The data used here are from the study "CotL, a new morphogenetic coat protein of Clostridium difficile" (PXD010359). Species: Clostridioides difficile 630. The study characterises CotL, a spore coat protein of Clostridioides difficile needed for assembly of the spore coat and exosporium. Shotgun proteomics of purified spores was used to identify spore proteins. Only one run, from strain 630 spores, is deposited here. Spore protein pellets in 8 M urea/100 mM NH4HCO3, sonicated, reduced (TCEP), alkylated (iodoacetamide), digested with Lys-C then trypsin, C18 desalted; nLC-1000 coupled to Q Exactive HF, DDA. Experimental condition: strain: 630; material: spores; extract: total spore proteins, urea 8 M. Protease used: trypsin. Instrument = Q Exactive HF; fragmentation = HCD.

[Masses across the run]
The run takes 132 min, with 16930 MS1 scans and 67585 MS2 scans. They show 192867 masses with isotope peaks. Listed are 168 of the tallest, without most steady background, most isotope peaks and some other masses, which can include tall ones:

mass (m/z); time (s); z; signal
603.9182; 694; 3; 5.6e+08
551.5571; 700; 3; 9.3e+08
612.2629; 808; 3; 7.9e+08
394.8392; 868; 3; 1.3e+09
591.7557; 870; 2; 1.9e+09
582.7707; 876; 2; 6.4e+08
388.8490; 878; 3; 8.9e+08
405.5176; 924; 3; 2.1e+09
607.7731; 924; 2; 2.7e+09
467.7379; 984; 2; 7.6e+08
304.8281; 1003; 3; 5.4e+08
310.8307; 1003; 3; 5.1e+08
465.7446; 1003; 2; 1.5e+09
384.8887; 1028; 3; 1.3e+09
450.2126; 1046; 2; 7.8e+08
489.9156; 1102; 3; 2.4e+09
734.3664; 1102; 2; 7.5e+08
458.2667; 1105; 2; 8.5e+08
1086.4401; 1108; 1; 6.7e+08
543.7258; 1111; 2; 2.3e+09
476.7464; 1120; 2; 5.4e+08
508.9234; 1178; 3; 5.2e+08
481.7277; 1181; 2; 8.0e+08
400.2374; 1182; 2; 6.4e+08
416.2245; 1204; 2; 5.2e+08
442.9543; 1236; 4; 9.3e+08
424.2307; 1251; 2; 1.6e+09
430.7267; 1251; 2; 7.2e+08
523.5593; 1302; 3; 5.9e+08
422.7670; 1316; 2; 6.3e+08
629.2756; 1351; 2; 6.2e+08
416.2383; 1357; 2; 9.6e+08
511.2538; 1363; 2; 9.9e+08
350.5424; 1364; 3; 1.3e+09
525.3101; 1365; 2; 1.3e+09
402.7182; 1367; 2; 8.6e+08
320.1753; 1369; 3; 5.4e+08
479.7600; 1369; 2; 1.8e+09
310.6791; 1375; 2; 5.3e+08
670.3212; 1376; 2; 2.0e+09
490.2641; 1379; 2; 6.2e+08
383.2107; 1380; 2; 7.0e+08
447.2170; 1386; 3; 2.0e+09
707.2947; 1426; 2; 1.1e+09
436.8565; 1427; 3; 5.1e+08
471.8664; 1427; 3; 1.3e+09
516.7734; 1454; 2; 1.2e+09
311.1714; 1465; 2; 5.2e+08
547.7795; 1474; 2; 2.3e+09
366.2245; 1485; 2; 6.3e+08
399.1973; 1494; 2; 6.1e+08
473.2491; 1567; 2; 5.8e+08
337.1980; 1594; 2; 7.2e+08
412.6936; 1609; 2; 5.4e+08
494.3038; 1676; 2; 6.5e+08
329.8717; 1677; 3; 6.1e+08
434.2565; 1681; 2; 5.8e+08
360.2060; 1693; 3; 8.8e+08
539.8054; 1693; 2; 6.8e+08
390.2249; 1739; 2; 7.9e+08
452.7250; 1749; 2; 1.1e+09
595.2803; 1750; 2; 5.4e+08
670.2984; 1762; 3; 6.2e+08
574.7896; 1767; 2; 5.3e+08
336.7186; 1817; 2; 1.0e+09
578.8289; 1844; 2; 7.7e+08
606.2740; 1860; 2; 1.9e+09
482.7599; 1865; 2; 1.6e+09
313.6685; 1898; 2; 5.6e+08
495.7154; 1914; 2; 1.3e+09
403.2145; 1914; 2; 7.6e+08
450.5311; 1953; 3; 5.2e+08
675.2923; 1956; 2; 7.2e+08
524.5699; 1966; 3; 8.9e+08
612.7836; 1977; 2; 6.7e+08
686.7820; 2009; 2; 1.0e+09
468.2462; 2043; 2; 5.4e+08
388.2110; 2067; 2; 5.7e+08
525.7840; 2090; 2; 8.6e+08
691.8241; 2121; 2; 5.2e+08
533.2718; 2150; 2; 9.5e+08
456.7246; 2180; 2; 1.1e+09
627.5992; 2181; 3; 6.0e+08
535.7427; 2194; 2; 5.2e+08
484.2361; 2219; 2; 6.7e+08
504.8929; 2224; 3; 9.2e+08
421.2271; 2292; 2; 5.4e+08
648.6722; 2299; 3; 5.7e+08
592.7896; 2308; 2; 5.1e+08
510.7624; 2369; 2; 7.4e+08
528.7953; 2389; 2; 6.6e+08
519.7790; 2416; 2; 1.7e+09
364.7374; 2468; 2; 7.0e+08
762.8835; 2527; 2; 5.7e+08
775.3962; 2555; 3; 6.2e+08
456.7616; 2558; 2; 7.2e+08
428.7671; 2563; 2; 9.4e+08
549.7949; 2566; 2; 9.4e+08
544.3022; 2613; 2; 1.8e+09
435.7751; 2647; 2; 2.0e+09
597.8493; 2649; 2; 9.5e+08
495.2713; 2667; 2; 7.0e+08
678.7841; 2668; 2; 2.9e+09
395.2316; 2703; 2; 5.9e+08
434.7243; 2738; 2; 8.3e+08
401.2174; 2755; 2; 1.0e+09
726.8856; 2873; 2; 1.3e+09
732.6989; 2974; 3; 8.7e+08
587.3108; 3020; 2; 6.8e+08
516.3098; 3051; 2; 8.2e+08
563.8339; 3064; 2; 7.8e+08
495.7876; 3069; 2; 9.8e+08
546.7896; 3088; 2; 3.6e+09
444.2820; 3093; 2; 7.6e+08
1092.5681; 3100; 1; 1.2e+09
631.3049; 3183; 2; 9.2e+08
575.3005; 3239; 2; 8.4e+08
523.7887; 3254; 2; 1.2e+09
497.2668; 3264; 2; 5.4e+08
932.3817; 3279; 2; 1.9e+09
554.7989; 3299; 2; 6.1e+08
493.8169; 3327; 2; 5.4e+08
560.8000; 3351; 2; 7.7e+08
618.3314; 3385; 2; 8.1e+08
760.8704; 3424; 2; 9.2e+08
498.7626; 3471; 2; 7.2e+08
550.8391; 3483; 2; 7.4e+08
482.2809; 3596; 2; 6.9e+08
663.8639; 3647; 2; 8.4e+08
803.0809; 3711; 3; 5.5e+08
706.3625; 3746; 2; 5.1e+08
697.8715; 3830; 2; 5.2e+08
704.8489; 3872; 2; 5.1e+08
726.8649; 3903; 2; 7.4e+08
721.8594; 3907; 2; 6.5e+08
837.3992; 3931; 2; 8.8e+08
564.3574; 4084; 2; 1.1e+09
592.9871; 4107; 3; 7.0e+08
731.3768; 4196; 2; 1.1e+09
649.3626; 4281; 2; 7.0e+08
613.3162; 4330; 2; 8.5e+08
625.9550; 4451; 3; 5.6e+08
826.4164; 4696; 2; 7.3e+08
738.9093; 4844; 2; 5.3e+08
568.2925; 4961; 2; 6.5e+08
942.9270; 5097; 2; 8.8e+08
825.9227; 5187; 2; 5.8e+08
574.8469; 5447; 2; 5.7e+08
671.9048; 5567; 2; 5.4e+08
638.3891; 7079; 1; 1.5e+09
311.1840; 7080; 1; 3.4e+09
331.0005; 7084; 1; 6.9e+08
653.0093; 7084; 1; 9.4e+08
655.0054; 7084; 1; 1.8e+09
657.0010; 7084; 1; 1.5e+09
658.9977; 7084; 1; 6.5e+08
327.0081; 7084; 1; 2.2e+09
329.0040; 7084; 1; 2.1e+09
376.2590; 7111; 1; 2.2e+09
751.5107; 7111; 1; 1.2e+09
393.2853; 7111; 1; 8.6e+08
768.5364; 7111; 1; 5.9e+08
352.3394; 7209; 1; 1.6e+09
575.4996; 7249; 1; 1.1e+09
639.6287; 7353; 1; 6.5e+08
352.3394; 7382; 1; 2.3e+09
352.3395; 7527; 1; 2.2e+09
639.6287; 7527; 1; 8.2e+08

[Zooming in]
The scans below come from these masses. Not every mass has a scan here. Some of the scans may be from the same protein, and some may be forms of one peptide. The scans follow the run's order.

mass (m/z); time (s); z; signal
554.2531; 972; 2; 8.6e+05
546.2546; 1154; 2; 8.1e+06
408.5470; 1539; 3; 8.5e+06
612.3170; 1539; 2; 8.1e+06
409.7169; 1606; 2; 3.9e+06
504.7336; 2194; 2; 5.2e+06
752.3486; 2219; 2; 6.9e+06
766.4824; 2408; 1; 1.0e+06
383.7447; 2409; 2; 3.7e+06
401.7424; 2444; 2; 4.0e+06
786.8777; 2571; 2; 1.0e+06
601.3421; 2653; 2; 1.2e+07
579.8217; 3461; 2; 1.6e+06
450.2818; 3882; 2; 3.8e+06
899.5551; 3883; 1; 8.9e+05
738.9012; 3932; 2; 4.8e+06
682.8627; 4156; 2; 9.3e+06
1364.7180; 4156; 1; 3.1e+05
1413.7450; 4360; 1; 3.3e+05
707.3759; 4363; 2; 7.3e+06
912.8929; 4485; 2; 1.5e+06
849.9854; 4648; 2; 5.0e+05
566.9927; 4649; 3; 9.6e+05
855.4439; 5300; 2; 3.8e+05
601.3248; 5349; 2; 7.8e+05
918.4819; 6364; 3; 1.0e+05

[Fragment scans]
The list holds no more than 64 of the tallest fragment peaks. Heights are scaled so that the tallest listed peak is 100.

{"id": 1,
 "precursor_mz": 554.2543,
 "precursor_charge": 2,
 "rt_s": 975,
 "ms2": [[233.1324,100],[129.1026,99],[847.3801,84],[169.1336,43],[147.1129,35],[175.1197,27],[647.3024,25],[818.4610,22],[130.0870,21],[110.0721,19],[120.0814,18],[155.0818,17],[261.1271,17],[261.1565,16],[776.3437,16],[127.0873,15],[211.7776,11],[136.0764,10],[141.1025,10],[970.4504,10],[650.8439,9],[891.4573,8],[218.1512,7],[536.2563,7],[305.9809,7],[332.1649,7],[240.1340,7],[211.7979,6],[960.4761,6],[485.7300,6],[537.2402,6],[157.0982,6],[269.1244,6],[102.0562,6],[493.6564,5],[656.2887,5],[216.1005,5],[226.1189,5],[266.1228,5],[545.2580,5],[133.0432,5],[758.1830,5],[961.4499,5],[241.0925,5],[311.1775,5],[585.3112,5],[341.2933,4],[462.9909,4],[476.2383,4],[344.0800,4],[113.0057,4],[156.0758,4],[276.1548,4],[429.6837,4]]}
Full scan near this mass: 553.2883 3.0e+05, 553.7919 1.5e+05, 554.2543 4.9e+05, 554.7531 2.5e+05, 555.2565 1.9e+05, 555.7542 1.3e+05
What each peak is:
147.1129  y1 +K
218.1512  y2 +A
476.2383  y4 +EE
647.3024  y6 +GN
776.3437  y7 +E
847.3801  y8 +A
960.4761  y9 +I
261.1271  b2 +M(+15.99)I
332.1649  b3 +A
129.1026  y1-H2O
130.0870  y1-NH3
233.1324  a2
102.0562  Imm-E
Top hit: M(+15.99)IAEGNEEAK
Match probability: 99%

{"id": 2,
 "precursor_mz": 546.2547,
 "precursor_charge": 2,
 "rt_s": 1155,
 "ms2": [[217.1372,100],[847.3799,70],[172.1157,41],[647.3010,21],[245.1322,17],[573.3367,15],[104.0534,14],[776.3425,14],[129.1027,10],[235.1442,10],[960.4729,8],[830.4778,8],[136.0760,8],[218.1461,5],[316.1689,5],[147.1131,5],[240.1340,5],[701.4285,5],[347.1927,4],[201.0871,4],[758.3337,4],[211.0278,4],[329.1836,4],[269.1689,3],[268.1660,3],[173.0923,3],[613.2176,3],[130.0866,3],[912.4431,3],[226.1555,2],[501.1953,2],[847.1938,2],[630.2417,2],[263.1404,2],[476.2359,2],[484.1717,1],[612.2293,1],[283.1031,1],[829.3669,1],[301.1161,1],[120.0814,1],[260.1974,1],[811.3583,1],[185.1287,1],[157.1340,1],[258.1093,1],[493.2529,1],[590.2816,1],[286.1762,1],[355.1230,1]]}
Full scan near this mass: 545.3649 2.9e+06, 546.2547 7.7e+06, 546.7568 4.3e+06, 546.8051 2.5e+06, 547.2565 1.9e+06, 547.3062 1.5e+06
Against scan 1, this peptide measures about 16.00 Da lighter. The peaks in common include scan 1's y1, y4, y6, y7, y8 and y9. Shifted by that mass: scan 1's b2 to 245.1322, b3 to 316.1689.
What each peak is:
147.1131  y1 +K
347.1927  y3 +EA
476.2359  y4 +E
590.2816  y5 +N
647.3010  y6 +G
776.3425  y7 +E
847.3799  y8 +A
960.4729  y9 +I
245.1322  b2 +MI
316.1689  b3 +A
129.1027  y1-H2O
130.0866  y1-NH3
329.1836  y3-H2O
758.3337  y7-H2O
829.3669  y8-H2O
217.1372  a2
157.1340  int. IA-CO
173.0923  int. AE-CO
185.1287  int. IA
201.0871  int. AE
258.1093  int. AEG
283.1031  int. EGN-H2O
301.1161  int. EGN
104.0534  Imm-M
Top hit: MIAEGNEEAK
Match probability: 99%

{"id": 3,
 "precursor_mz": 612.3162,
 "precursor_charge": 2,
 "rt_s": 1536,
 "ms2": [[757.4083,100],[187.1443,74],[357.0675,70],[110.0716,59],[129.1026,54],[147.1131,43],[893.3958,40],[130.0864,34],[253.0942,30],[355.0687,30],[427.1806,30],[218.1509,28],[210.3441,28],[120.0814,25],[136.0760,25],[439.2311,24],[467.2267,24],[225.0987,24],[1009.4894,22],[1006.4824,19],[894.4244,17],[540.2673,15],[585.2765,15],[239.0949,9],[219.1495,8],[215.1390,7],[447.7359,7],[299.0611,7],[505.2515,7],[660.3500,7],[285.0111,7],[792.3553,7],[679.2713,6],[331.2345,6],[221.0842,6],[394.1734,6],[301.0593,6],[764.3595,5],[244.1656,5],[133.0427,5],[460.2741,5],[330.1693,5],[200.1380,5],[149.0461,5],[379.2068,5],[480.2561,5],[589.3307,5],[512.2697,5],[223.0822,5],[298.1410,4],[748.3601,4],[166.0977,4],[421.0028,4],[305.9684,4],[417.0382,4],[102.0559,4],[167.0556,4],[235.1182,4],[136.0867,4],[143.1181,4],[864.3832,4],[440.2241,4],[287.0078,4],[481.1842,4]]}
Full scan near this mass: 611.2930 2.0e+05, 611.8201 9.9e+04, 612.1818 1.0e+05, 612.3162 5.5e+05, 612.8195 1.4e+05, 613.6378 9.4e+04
What each peak is:
147.1131  y1 +K
218.1509  y2 +A
331.2345  y3 +I
460.2741  y4 +E
589.3307  y5 +E
660.3500  y6 +A
757.4083  y7 +P
379.2068  y7²⁺
447.7359  y8²⁺ +H
1009.4894  y9 +D
505.2515  y9²⁺
215.1390  b2 +TI
330.1693  b3 +D
467.2267  b4 +H
764.3595  b7 +PAE
893.3958  b8 +E
1006.4824  b9 +I
129.1026  y1-H2O
130.0864  y1-NH3
200.1380  y2-H2O
439.2311  y8-NH3²⁺
187.1443  a2
225.0987  int. DH-CO
235.1182  int. HP
253.0942  int. DH
298.1410  int. PAE
427.1806  int. PAEE
540.2673  int. PAEEI
102.0559  Imm-E
110.0716  Imm-H
Top hit: TIDHPAEEIAK
Match probability: 99%

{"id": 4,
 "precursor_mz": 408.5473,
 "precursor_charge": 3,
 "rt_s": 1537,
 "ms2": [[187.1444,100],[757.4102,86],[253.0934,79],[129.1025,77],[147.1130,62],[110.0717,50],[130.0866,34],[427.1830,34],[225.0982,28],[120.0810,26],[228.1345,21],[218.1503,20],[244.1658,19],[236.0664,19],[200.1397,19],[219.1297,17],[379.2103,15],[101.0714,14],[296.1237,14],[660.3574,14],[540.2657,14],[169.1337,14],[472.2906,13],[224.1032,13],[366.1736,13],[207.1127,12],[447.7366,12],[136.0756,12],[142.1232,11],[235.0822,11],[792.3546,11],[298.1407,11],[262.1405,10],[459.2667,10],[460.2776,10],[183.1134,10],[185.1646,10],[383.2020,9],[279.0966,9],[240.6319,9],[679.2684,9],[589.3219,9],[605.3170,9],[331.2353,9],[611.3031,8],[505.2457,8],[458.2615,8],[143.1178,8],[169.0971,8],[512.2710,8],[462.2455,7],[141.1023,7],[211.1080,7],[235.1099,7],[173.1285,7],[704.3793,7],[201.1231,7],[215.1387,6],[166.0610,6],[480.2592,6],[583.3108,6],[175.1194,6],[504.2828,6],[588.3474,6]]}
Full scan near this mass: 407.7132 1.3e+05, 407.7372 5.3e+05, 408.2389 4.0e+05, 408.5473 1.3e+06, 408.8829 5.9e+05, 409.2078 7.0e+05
The same neutral mass as scan 3, at another charge and at about the same time. Shared peaks include that scan's y3, y4, y5, y6, y7, y7²⁺, y8²⁺ and y9²⁺.
What each peak is:
147.1130  y1 +K
218.1503  y2 +A
331.2353  y3 +I
460.2776  y4 +E
589.3219  y5 +E
660.3574  y6 +A
757.4102  y7 +P
379.2103  y7²⁺
447.7366  y8²⁺ +H
505.2457  y9²⁺ +D
215.1387  b2 +TI
129.1025  y1-H2O
130.0866  y1-NH3
200.1397  y2-H2O
201.1231  y2-NH3
187.1444  a2
298.1407  int. PAE
427.1830  int. PAEE
540.2657  int. PAEEI
611.3031  int. PAEEIA
110.0717  Imm-H
Top hit: TIDHPAEEIAK
Match probability: 99%

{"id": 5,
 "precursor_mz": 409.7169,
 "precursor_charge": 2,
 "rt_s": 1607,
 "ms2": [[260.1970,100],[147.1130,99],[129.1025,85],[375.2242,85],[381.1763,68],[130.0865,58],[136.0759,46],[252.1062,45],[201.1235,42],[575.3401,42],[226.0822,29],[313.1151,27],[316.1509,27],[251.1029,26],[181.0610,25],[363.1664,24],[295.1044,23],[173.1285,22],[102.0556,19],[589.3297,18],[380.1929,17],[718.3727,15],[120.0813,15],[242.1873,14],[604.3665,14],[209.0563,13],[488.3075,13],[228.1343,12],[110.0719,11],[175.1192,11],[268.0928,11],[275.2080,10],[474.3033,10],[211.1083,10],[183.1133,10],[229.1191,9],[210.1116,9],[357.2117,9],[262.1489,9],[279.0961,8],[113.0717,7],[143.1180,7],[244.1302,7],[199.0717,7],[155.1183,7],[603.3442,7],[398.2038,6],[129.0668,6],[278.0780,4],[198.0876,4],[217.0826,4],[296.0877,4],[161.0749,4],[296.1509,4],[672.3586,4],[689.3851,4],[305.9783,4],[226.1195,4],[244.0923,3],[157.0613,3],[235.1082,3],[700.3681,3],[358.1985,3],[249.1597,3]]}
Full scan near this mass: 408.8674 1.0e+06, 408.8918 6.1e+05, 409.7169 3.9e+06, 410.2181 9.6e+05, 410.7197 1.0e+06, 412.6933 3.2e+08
What each peak is:
147.1130  y1 +K
260.1970  y2 +L
375.2242  y3 +D
488.3075  y4 +I
575.3401  y5 +S
689.3851  y6 +N
244.0923  b2 +EN
129.1025  y1-H2O
130.0865  y1-NH3
242.1873  y2-H2O
357.2117  y3-H2O
358.1985  y3-NH3
672.3586  y6-NH3
226.0822  b2-H2O
313.1151  b3-H2O
102.0556  a1
316.1509  int. SID
Top hit: ENSIDLK
Match probability: 98%

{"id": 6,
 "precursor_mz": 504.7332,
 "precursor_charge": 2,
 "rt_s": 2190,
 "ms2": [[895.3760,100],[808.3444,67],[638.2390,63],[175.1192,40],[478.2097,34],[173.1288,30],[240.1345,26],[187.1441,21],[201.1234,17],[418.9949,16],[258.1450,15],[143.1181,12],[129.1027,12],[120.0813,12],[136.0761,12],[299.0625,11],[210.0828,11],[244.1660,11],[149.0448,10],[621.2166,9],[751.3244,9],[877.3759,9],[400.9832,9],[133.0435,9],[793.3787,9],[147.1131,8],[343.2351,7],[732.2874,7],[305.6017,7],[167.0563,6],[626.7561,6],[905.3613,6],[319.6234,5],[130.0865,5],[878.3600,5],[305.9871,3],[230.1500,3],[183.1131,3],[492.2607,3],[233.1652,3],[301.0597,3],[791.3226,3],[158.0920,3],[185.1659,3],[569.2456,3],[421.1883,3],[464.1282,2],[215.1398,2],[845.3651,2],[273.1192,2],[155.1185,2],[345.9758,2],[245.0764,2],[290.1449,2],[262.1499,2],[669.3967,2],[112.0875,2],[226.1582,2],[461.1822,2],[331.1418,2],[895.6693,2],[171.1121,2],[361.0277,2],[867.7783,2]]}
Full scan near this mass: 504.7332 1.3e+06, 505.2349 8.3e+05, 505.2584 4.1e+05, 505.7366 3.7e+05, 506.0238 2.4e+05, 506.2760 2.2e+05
What each peak is:
175.1192  y1 +R
290.1449  y2 +D
421.1883  y3 +M
478.2097  y4 +G
638.2390  y5 +C(+57.02)
319.6234  y5²⁺
751.3244  y6 +L
808.3444  y7 +G
895.3760  y8 +S
201.1234  b2 +IS
258.1450  b3 +G
158.0920  y1-NH3
273.1192  y2-NH3
461.1822  y4-NH3
621.2166  y5-NH3
791.3226  y7-NH3
183.1131  b2-H2O
240.1345  b3-H2O
173.1288  a2
230.1500  a3
143.1181  int. GL-CO
171.1121  int. GL
331.1418  int. GLC(+57.02)
464.1282  int. C(+57.02)GMD
112.0875  Imm-R-NH3
133.0435  Imm-C(cam)
Top hit: ISGLC(+57.02)GMDR
Match probability: 99%

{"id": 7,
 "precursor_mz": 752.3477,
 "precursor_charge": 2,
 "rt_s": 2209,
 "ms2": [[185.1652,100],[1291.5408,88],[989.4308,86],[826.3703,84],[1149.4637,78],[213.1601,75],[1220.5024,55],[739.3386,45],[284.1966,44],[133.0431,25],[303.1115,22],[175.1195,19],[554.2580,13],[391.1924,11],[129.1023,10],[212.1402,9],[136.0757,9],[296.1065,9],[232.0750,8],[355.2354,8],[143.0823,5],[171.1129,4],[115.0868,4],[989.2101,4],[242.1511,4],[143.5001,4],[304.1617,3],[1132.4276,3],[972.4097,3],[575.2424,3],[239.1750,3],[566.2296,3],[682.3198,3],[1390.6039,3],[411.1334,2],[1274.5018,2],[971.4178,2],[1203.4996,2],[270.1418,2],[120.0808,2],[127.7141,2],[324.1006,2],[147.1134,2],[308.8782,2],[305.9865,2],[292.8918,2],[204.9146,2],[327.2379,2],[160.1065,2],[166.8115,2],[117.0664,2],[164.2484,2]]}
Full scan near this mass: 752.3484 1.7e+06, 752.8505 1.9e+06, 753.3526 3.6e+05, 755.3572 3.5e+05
What each peak is:
175.1195  y1 +R
304.1617  y2 +E
391.1924  y3 +S
554.2580  y4 +Y
682.3198  y5 +Q
739.3386  y6 +G
826.3703  y7 +S
989.4308  y8 +Y
1149.4637  y9 +C(+57.02)
575.2424  y9²⁺
1220.5024  y10 +A
1291.5408  y11 +A
1390.6039  y12 +V
213.1601  b2 +LV
284.1966  b3 +A
355.2354  b4 +A
971.4178  y8-H2O
972.4097  y8-NH3
1132.4276  y9-NH3
566.2296  y9-H2O²⁺
1274.5018  y11-NH3
185.1652  a2
327.2379  a4
115.0868  int. AA-CO
143.0823  int. AA
171.1129  int. VA
232.0750  int. AC(+57.02)
242.1511  int. VAA
296.1065  int. C(+57.02)Y-CO
303.1115  int. AAC(+57.02)
324.1006  int. C(+57.02)Y
411.1334  int. C(+57.02)YS
133.0431  Imm-C(cam)
136.0757  Imm-Y
Top hit: LVAAC(+57.02)YSGQYSER
Match probability: 99%

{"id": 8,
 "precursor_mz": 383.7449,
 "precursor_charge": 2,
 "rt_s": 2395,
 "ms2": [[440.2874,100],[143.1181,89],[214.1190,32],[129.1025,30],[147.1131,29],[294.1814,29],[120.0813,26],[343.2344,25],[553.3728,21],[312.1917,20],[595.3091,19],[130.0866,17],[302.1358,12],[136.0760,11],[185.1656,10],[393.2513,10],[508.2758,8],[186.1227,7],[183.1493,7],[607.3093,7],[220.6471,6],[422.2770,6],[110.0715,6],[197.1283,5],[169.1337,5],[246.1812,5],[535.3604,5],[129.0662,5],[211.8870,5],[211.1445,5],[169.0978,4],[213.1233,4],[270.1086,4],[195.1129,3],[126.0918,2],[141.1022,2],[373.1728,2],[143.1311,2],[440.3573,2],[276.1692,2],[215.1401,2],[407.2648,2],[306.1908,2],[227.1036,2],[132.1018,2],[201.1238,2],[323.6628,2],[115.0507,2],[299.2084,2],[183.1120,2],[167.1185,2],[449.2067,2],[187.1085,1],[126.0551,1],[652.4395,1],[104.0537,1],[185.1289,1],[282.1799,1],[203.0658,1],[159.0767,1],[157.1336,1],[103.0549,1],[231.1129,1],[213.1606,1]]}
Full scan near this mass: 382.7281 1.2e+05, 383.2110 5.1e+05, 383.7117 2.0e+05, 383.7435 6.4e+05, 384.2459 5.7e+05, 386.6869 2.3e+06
What each peak is:
147.1131  y1 +K
246.1812  y2 +V
343.2344  y3 +P
440.2874  y4 +P
220.6471  y4²⁺
553.3728  y5 +L
652.4395  y6 +V
115.0507  b2 +GG
214.1190  b3 +V
129.1025  y1-H2O
130.0866  y1-NH3
422.2770  y4-H2O
186.1227  a3
294.1814  int. PPV
407.2648  int. VLPP
Top hit: GGVLPPVK
Match probability: 99%

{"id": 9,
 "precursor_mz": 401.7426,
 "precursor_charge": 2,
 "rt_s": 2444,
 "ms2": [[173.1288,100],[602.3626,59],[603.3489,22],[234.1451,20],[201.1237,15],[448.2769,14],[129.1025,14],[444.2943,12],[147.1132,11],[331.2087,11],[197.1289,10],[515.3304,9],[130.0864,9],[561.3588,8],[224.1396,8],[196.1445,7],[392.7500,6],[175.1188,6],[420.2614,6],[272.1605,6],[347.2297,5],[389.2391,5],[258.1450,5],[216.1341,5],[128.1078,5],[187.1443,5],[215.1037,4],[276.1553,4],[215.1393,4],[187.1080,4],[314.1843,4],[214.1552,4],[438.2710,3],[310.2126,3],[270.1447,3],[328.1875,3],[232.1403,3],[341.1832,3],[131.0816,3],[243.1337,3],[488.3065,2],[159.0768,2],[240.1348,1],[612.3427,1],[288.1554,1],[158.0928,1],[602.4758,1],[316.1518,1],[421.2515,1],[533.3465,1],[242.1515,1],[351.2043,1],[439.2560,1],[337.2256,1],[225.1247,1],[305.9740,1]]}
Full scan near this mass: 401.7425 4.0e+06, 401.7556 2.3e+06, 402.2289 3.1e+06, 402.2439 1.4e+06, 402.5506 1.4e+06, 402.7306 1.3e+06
What each peak is:
175.1188  y1 +R
232.1403  y2 +G
331.2087  y3 +V
444.2943  y4 +I
515.3304  y5 +A
602.3626  y6 +S
201.1237  b2 +SL
288.1554  b3 +S
158.0928  y1-NH3
314.1843  y3-NH3
270.1447  b3-H2O
341.1832  b4-H2O
173.1288  a2
131.0816  int. SA-CO
159.0768  int. SA
272.1605  int. LSA
Top hit: SLSAIVGR
Match probability: 99%

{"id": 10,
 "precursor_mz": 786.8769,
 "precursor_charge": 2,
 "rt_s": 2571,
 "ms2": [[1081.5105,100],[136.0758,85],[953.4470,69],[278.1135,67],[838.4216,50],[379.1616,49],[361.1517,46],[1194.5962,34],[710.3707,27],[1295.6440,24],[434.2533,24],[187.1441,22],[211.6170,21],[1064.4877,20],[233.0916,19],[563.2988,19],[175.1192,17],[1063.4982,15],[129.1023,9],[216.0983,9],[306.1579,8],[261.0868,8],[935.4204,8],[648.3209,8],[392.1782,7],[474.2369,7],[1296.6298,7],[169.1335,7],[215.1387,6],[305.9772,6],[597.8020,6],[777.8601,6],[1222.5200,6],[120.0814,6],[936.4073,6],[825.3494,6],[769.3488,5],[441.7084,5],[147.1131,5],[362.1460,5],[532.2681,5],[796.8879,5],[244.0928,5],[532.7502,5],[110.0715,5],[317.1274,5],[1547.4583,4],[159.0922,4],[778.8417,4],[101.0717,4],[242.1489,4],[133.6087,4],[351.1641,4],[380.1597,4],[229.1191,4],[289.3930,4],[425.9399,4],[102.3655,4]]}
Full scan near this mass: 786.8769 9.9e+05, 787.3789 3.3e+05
What each peak is:
147.1131  y1 +K
434.2533  y3 +MR
563.2988  y4 +E
710.3707  y5 +F
838.4216  y6 +Q
953.4470  y7 +D
1081.5105  y8 +Q
1194.5962  y9 +I
597.8020  y9²⁺
1295.6440  y10 +T
648.3209  y10²⁺
278.1135  b2 +YN
379.1616  b3 +T
129.1023  y1-H2O
1063.4982  y8-H2O
1064.4877  y8-NH3
532.7502  y8-NH3²⁺
261.0868  b2-NH3
361.1517  b3-H2O
474.2369  b4-H2O
351.1641  a3
187.1441  int. TI-CO
215.1387  int. TI
216.0983  int. NT
242.1489  int. IQ
244.0928  int. QD
101.0717  Imm-Q
120.0814  Imm-F
136.0758  Imm-Y
Top hit: YNTIQDQFEMRK
Match probability: 99%

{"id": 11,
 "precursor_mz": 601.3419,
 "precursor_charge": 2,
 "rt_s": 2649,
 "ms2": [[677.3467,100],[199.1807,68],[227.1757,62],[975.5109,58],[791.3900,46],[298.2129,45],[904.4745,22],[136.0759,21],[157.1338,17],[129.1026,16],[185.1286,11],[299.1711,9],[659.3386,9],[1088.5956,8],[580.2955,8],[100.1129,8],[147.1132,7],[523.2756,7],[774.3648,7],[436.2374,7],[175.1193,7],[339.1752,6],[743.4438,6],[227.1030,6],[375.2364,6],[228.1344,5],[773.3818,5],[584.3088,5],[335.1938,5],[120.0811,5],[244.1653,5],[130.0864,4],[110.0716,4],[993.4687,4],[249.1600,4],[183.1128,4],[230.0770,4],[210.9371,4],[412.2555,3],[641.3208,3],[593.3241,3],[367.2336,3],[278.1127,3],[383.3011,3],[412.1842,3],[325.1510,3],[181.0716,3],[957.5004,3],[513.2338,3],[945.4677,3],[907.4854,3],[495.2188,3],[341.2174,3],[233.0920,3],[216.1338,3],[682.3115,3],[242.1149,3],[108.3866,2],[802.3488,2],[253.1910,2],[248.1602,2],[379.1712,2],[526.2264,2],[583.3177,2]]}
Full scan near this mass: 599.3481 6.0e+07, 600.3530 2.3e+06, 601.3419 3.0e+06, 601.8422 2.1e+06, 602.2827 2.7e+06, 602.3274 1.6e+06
What each peak is:
147.1132  y1 +K
248.1602  y2 +T
335.1938  y3 +S
436.2374  y4 +T
523.2756  y5 +S
580.2955  y6 +G
677.3467  y7 +P
339.1752  y7²⁺
791.3900  y8 +N
904.4745  y9 +I
975.5109  y10 +A
1088.5956  y11 +L
227.1757  b2 +IL
298.2129  b3 +A
129.1026  y1-H2O
130.0864  y1-NH3
659.3386  y7-H2O
773.3818  y8-H2O
774.3648  y8-NH3
957.5004  y10-H2O
199.1807  a2
157.1338  int. LA-CO
185.1286  int. LA
228.1344  int. IN
242.1149  int. PGS
299.1711  int. AIN
412.2555  int. LAIN
Top hit: ILAINPGSTSTK
Match probability: 99%

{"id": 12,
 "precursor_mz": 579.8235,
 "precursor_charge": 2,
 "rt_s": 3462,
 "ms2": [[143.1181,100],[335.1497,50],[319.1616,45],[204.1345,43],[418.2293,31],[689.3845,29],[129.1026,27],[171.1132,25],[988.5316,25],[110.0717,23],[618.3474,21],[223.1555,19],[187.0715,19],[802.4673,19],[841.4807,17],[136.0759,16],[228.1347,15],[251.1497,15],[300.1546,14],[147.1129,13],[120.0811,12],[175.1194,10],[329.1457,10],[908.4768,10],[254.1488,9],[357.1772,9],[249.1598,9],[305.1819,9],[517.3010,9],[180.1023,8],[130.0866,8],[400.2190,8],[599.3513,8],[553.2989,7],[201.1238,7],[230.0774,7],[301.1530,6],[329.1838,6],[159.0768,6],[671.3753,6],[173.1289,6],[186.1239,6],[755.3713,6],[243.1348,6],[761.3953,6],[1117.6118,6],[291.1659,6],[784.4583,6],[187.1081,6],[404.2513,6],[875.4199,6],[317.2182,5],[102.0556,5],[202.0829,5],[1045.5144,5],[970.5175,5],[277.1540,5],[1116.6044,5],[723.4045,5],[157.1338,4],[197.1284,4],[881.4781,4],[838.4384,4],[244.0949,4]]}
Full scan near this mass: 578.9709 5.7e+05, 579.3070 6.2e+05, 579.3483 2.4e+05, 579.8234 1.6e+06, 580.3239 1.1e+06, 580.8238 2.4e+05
What each peak is:
147.1129  y1 +K
204.1345  y2 +G
319.1616  y3 +D
418.2293  y4 +V
517.3010  y5 +V
618.3474  y6 +T
689.3845  y7 +A
802.4673  y8 +L
988.5316  y10 +GE
171.1132  b2 +GI
228.1347  b3 +G
357.1772  b4 +E
129.1026  y1-H2O
130.0866  y1-NH3
186.1239  y2-H2O
187.1081  y2-NH3
301.1530  y3-H2O
400.2190  y4-H2O
671.3753  y7-H2O
784.4583  y8-H2O
970.5175  y10-H2O
723.4045  b8-H2O
143.1181  a2
329.1838  a4
159.0768  int. GE-CO
173.1289  int. TV-CO
187.0715  int. GE
201.1238  int. TV
243.1348  int. EL
300.1546  int. IGE
102.0556  Imm-E
Top hit: GIGELATVVDGK
Match probability: 99%

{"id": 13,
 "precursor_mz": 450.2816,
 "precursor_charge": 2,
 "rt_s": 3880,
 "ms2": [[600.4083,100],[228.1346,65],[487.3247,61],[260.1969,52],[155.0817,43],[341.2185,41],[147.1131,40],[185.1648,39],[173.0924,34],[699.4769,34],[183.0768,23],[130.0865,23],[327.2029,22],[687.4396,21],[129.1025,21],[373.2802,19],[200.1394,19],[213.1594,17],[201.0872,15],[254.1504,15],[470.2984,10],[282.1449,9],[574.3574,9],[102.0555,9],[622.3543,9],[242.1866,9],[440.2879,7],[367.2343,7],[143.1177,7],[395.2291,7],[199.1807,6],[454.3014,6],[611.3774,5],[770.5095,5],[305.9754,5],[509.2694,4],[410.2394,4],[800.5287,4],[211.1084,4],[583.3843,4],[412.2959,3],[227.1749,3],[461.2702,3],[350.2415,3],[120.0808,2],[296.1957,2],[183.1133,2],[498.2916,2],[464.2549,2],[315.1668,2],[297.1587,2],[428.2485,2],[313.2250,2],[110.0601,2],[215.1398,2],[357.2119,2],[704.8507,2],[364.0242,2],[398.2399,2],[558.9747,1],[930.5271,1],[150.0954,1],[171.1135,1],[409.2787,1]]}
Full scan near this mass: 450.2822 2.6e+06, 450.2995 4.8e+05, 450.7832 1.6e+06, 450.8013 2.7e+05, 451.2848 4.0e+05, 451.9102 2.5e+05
What each peak is:
147.1131  y1 +K
260.1969  y2 +L
373.2802  y3 +I
487.3247  y4 +N
600.4083  y5 +L
699.4769  y6 +V
350.2415  y6²⁺
770.5095  y7 +A
201.0872  b2 +EA
129.1025  y1-H2O
130.0865  y1-NH3
242.1866  y2-H2O
470.2984  y4-NH3
583.3843  y5-NH3
183.0768  b2-H2O
282.1449  b3-H2O
395.2291  b4-H2O
509.2694  b5-H2O
622.3543  b6-H2O
102.0555  a1
173.0924  a2
143.1177  int. AV-CO
171.1135  int. AV
185.1648  int. VL-CO
199.1807  int. IL-CO
200.1394  int. LN-CO
213.1594  int. VL
227.1749  int. IL
228.1346  int. LN
327.2029  int. VLN
341.2185  int. LNI
398.2399  int. AVLN
440.2879  int. VLNI
454.3014  int. LNIL
Top hit: EAVLNILK
Match probability: 99%

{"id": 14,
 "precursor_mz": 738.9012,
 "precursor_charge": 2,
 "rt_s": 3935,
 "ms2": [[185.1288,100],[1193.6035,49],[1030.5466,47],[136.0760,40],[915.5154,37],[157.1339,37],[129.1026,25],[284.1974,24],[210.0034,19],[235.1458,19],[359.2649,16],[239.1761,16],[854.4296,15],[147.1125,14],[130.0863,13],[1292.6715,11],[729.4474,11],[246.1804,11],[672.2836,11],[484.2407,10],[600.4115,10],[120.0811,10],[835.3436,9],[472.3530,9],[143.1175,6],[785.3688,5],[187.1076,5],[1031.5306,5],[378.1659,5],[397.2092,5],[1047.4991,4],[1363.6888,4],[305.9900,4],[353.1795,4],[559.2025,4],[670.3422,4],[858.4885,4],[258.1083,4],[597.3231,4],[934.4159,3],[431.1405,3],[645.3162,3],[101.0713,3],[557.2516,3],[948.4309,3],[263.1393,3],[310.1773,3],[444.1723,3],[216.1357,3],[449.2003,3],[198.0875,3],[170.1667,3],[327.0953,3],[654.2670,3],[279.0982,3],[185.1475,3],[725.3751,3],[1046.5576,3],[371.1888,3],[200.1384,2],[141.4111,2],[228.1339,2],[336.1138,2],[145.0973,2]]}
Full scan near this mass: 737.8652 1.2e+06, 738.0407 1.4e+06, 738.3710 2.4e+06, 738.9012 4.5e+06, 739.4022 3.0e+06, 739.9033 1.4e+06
What each peak is:
147.1125  y1 +K
246.1804  y2 +V
359.2649  y3 +L
472.3530  y4 +I
600.4115  y5 +Q
729.4474  y6 +E
858.4885  y7 +E
915.5154  y8 +G
1030.5466  y9 +D
1193.6035  y10 +Y
1292.6715  y11 +V
1363.6888  y12 +A
185.1288  b2 +IA
284.1974  b3 +V
129.1026  y1-H2O
130.0863  y1-NH3
157.1339  a2
235.1458  int. VY-CO
258.1083  int. EQ
263.1393  int. VY
279.0982  int. YD
378.1659  int. VYD
431.1405  int. DGEE
444.1723  int. GEEQ
449.2003  int. AVYD
101.0713  Imm-Q
136.0760  Imm-Y
Top hit: IAVYDGEEQILVK
Match probability: 99%
Likely interfering peptide: SKELTTEIDNNIEQISSYK, 3+, precursor 738.04. Ions: b2 216.1357, y2 310.1773, y3 397.2092, y4 484.2407, y5 597.3231, y7 854.4296

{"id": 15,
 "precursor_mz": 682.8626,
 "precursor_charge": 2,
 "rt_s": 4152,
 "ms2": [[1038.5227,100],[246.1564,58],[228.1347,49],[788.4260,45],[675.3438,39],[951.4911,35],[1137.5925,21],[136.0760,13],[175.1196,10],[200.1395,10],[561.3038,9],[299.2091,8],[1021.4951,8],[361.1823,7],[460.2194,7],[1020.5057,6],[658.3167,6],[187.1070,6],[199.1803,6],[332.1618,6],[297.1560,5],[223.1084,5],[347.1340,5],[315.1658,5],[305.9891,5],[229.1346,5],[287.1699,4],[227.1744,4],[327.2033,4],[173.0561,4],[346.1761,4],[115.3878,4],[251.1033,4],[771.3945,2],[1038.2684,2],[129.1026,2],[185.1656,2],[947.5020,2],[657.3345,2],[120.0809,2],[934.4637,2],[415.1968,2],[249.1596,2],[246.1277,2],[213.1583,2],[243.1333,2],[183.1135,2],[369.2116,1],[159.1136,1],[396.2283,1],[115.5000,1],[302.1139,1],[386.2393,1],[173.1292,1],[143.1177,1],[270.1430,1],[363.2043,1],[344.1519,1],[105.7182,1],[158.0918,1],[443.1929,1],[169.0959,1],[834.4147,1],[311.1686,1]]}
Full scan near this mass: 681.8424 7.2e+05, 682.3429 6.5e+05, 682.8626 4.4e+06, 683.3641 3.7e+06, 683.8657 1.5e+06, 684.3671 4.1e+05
What each peak is:
175.1196  y1 +R
246.1564  y2 +A
361.1823  y3 +D
561.3038  y5 +TV
675.3438  y6 +N
788.4260  y7 +L
951.4911  y8 +Y
1038.5227  y9 +S
1137.5925  y10 +V
228.1347  b3 +GGI
327.2033  b4 +V
158.0918  y1-NH3
657.3345  y6-H2O
658.3167  y6-NH3
771.3945  y7-NH3
934.4637  y8-NH3
1020.5057  y9-H2O
1021.4951  y9-NH3
396.2283  b5-H2O
200.1395  a3
299.2091  a4
159.1136  int. VS-CO
169.0959  int. VS-H2O
185.1656  int. IV-CO
187.1070  int. VS
213.1583  int. IV
223.1084  int. SY-CO
251.1033  int. SY
297.1560  int. NTV-H2O
315.1658  int. NTV
136.0760  Imm-Y
Top hit: GGIVSYLNTVDAR
Match probability: 99%

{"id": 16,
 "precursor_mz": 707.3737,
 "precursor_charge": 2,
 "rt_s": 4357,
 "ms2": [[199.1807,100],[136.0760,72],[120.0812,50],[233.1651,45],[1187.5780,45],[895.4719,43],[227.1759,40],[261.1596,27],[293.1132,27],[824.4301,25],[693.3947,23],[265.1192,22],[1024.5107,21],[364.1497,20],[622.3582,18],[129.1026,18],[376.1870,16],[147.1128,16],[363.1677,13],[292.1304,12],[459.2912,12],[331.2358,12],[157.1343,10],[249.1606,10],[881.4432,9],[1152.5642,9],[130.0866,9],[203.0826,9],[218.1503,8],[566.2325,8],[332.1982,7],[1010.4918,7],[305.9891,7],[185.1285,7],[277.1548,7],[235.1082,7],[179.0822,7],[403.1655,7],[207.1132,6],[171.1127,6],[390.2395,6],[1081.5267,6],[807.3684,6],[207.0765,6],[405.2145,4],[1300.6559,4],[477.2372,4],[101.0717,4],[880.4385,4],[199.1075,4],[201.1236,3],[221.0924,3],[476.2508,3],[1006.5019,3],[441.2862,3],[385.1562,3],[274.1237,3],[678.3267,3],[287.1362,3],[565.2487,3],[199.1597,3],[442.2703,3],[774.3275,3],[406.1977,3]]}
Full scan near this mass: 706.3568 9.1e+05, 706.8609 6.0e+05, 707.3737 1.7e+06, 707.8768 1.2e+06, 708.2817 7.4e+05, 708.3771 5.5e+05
What each peak is:
147.1128  y1 +K
218.1503  y2 +A
331.2358  y3 +L
459.2912  y4 +Q
622.3582  y5 +Y
693.3947  y6 +A
824.4301  y7 +M
895.4719  y8 +A
1024.5107  y9 +E
1187.5780  y10 +Y
1300.6559  y11 +I
227.1759  b2 +II
390.2395  b3 +Y
129.1026  y1-H2O
130.0866  y1-NH3
201.1236  y2-NH3
441.2862  y4-H2O
442.2703  y4-NH3
1006.5019  y9-H2O
199.1807  a2
157.1343  int. LA-CO
185.1285  int. LA
207.1132  int. AY-CO
235.1082  int. AY
249.1606  int. IY-CO
265.1192  int. YE-CO
274.1237  int. AMA
277.1548  int. IY
292.1304  int. YQ
293.1132  int. YE
363.1677  int. AYQ
364.1497  int. YEA
403.1655  int. EAMA
405.2145  int. YQL
406.1977  int. IYE
476.2508  int. AYQL
477.2372  int. IYEA
101.0717  Imm-Q
136.0760  Imm-Y
Top hit: IIYEAMAYQLAK
Match probability: 99%

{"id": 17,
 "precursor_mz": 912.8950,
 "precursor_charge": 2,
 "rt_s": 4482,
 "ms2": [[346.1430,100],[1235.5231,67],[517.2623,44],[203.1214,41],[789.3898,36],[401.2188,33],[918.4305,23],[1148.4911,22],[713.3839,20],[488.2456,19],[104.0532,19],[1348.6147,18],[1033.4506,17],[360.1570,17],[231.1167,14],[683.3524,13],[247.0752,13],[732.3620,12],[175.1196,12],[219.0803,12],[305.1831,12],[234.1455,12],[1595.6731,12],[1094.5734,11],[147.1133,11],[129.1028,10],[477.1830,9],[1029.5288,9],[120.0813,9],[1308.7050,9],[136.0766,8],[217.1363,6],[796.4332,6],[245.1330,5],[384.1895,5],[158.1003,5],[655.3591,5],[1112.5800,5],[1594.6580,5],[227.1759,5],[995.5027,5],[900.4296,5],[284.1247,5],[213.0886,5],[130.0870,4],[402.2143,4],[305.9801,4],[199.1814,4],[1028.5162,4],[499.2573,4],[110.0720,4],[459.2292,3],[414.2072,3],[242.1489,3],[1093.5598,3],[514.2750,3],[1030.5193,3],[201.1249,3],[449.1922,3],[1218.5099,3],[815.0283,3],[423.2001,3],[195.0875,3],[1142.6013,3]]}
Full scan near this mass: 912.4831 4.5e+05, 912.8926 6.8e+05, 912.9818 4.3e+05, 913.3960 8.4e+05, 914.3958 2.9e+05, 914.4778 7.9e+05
What each peak is:
175.1196  y1 +R
401.2188  y3 +PE
488.2456  y4 +S
732.3620  y6 +PF
789.3898  y7 +G
918.4305  y8 +E
1033.4506  y9 +D
1148.4911  y10 +D
1235.5231  y11 +S
1348.6147  y12 +L
1594.6580  y14 +DM
231.1167  b2 +MV
346.1430  b3 +D
477.1830  b4 +M
384.1895  y3-NH3
900.4296  y8-H2O
1218.5099  y11-NH3
203.1214  a2
449.1922  a4
201.1249  int. LS
217.1363  int. ML-CO
219.0803  int. DM-CO
245.1330  int. ML
247.0752  int. DM
284.1247  int. EGP
360.1570  int. DML
459.2292  int. VDML
104.0532  Imm-M
120.0813  Imm-F
Top hit: MVDMLSDDEGPFSPER
Match probability: 99%

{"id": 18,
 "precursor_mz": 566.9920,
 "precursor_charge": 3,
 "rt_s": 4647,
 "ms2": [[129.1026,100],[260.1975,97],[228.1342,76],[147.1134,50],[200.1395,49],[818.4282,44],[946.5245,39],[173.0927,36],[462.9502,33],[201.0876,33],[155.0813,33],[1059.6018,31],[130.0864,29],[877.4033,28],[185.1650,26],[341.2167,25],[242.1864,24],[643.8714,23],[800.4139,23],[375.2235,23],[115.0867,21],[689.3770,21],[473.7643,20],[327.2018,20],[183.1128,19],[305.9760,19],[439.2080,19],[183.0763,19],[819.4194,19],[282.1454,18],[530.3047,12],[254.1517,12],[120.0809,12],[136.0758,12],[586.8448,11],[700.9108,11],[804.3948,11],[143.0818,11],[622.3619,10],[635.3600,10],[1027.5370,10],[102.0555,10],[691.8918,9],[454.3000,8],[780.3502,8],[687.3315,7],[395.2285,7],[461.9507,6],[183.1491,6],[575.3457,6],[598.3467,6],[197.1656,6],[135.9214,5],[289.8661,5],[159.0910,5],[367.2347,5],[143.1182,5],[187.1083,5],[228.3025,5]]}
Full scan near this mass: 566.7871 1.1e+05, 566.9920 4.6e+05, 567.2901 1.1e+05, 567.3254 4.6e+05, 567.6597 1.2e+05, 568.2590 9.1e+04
Against scan 13, this peptide measures about 799.41 Da heavier. Shared peaks include scan 13's b2, y1 and y2.
What each peak is:
147.1134  y1 +K
260.1975  y2 +L
375.2235  y3 +D
575.3457  y5 +SI
689.3770  y6 +N
818.4282  y7 +E
946.5245  y8 +K
473.7643  y8²⁺
1059.6018  y9 +L
530.3047  y9²⁺
586.8448  y10²⁺ +I
643.8714  y11²⁺ +N
201.0876  b2 +EA
129.1026  y1-H2O
130.0864  y1-NH3
242.1864  y2-H2O
800.4139  y7-H2O
635.3600  y11-NH3²⁺
691.8918  y12-NH3²⁺
183.0763  b2-H2O
282.1454  b3-H2O
395.2285  b4-H2O
622.3619  b6-H2O
102.0555  a1
173.0927  a2
200.1395  int. LN-CO
228.1342  int. LN
327.2018  int. VLN
341.2167  int. LNI
454.3000  int. LNIL
Top hit: EAVLNILKENSIDLK
Match probability: 99%

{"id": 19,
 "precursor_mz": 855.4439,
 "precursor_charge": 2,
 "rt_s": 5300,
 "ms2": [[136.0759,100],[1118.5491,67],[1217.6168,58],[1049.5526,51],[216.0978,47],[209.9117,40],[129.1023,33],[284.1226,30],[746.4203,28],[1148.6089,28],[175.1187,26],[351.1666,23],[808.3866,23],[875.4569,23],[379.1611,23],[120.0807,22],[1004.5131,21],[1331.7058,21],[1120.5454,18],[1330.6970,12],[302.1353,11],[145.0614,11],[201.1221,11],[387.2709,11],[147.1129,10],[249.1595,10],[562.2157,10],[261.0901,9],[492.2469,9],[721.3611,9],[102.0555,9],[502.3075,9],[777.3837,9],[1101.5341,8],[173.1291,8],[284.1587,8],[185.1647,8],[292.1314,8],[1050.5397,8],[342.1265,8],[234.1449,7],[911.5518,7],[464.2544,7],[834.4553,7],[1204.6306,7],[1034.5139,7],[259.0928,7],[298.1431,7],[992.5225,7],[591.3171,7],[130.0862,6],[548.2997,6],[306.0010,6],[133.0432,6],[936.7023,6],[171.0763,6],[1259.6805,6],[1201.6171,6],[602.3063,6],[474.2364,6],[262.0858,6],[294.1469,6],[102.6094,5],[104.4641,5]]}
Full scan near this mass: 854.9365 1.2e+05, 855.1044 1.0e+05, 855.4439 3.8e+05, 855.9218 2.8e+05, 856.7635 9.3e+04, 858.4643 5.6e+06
What each peak is:
175.1187  y1 +R
387.2709  y3 +VL
502.3075  y4 +D
746.4203  y6 +MI
875.4569  y7 +E
1004.5131  y8 +E
1118.5491  y9 +N
1217.6168  y10 +V
1330.6970  y11 +L
145.0614  b2 +SG
216.0978  b3 +A
379.1611  b4 +Y
492.2469  b5 +L
591.3171  b6 +V
1101.5341  y9-NH3
474.2364  b5-H2O
351.1666  a4
259.0928  int. EE
261.0901  int. EM
292.1314  int. GAY
102.0555  Imm-E
136.0759  Imm-Y
1331.7058  y11 13C
Top hit: SGAYLVNEEMIDVLR as its M+1 isotope
Match probability: 90%

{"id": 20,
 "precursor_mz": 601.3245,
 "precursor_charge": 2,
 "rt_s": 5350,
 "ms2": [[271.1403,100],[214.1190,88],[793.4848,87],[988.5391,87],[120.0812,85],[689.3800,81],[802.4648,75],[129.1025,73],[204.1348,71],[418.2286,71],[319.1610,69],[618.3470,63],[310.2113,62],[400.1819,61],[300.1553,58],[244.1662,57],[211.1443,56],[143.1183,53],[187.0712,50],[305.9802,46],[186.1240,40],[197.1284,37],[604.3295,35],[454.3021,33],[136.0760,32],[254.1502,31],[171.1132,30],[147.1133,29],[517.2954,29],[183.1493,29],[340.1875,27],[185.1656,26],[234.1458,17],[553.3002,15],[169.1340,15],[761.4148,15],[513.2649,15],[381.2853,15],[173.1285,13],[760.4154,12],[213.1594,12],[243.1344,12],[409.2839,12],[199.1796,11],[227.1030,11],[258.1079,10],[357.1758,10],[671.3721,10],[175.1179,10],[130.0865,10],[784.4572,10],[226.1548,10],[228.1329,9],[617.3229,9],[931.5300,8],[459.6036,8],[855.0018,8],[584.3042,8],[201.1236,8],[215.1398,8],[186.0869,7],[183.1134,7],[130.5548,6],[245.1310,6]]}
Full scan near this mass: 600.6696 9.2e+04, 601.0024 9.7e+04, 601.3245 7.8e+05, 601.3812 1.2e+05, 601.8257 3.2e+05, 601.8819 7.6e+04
Against scan 12, this peptide measures about 43.00 Da heavier. Shared peaks include that scan's y2, y3, y4, y5, y6, y7, y8 and y10. Shifted by that mass: that scan's b2 to 214.1190, b3 to 271.1403, b4 to 400.1819.
What each peak is:
147.1133  y1 +K
204.1348  y2 +G
319.1610  y3 +D
418.2286  y4 +V
517.2954  y5 +V
618.3470  y6 +T
689.3800  y7 +A
802.4648  y8 +L
988.5391  y10 +GE
214.1190  b2 +(+43.01)-GI
271.1403  b3 +G
400.1819  b4 +E
513.2649  b5 +L
584.3042  b6 +A
129.1025  y1-H2O
130.0865  y1-NH3
671.3721  y7-H2O
784.4572  y8-H2O
186.1240  a2
143.1183  int. IG-CO
171.1132  int. IG
173.1285  int. TV-CO
183.1134  int. TV-H2O
187.0712  int. GE
201.1236  int. TV
215.1398  int. EL-CO
243.1344  int. EL
300.1553  int. IGE
Top hit: (+43.01)-GIGELATVVDGK
Match probability: 90%

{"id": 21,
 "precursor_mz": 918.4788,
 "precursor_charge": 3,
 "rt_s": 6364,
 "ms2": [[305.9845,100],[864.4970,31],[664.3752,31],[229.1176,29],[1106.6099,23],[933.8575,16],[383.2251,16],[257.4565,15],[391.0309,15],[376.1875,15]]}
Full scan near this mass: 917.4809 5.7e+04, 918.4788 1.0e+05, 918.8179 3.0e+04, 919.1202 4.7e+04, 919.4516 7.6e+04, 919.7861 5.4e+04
What each peak is:
664.3752  y6
864.4970  y8 +SL
1106.6099  y10 +LE
229.1176  b2 +VE
376.1875  b3 +F
Top hit: VEFIAPVEIM(+15.99)AGENELESLAFGTLR as its M+2 isotope
Match probability: 55%

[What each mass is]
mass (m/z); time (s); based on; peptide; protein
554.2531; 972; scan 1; M(+15.99)IAEGNEEAK; buk2
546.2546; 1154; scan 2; MIAEGNEEAK; buk2
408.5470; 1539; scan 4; TIDHPAEEIAK; buk2
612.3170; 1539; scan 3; TIDHPAEEIAK; buk2
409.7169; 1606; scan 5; ENSIDLK; buk2
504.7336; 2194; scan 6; ISGLC(+57.02)GMDR; buk2
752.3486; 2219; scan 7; LVAAC(+57.02)YSGQYSER; buk2
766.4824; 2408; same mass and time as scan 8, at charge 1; GGVLPPVK; buk2
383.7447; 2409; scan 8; GGVLPPVK; buk2
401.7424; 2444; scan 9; SLSAIVGR; buk2
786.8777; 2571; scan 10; YNTIQDQFEMRK; buk2
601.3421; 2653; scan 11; ILAINPGSTSTK; buk2
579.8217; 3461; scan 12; GIGELATVVDGK; buk2
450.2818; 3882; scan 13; EAVLNILK; buk2
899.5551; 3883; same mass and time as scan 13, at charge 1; EAVLNILK; buk2
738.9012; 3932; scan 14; IAVYDGEEQILVK; buk2
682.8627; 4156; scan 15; GGIVSYLNTVDAR; buk2
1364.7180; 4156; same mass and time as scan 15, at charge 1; GGIVSYLNTVDAR; buk2
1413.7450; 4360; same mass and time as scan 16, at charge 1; IIYEAMAYQLAK; buk2
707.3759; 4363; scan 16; IIYEAMAYQLAK; buk2
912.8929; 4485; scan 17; MVDMLSDDEGPFSPER; buk2
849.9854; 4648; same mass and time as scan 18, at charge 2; EAVLNILKENSIDLK; buk2
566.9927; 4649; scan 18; EAVLNILKENSIDLK; buk2
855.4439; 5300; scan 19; SGAYLVNEEMIDVLR as its M+1 isotope; buk2
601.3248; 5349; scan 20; (+43.01)-GIGELATVVDGK; buk2
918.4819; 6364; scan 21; VEFIAPVEIM(+15.99)AGENELESLAFGTLR as its M+2 isotope (uncertain); buk2, if the peptide is right

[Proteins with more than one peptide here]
- Scans 1, 2, 3, 4, 5, 6, 7, 8, 9, 10, 11, 12, 13, 14, 15, 16, 17, 18, 19 and 20: 17 peptides of Probable butyrate kinase (buk2, Q181W4). These scans cover residues 5-98, 142-150, 198-213, 222-234, 244-256 and 261-294 of its 356 residues. Scan 21 may belong here too.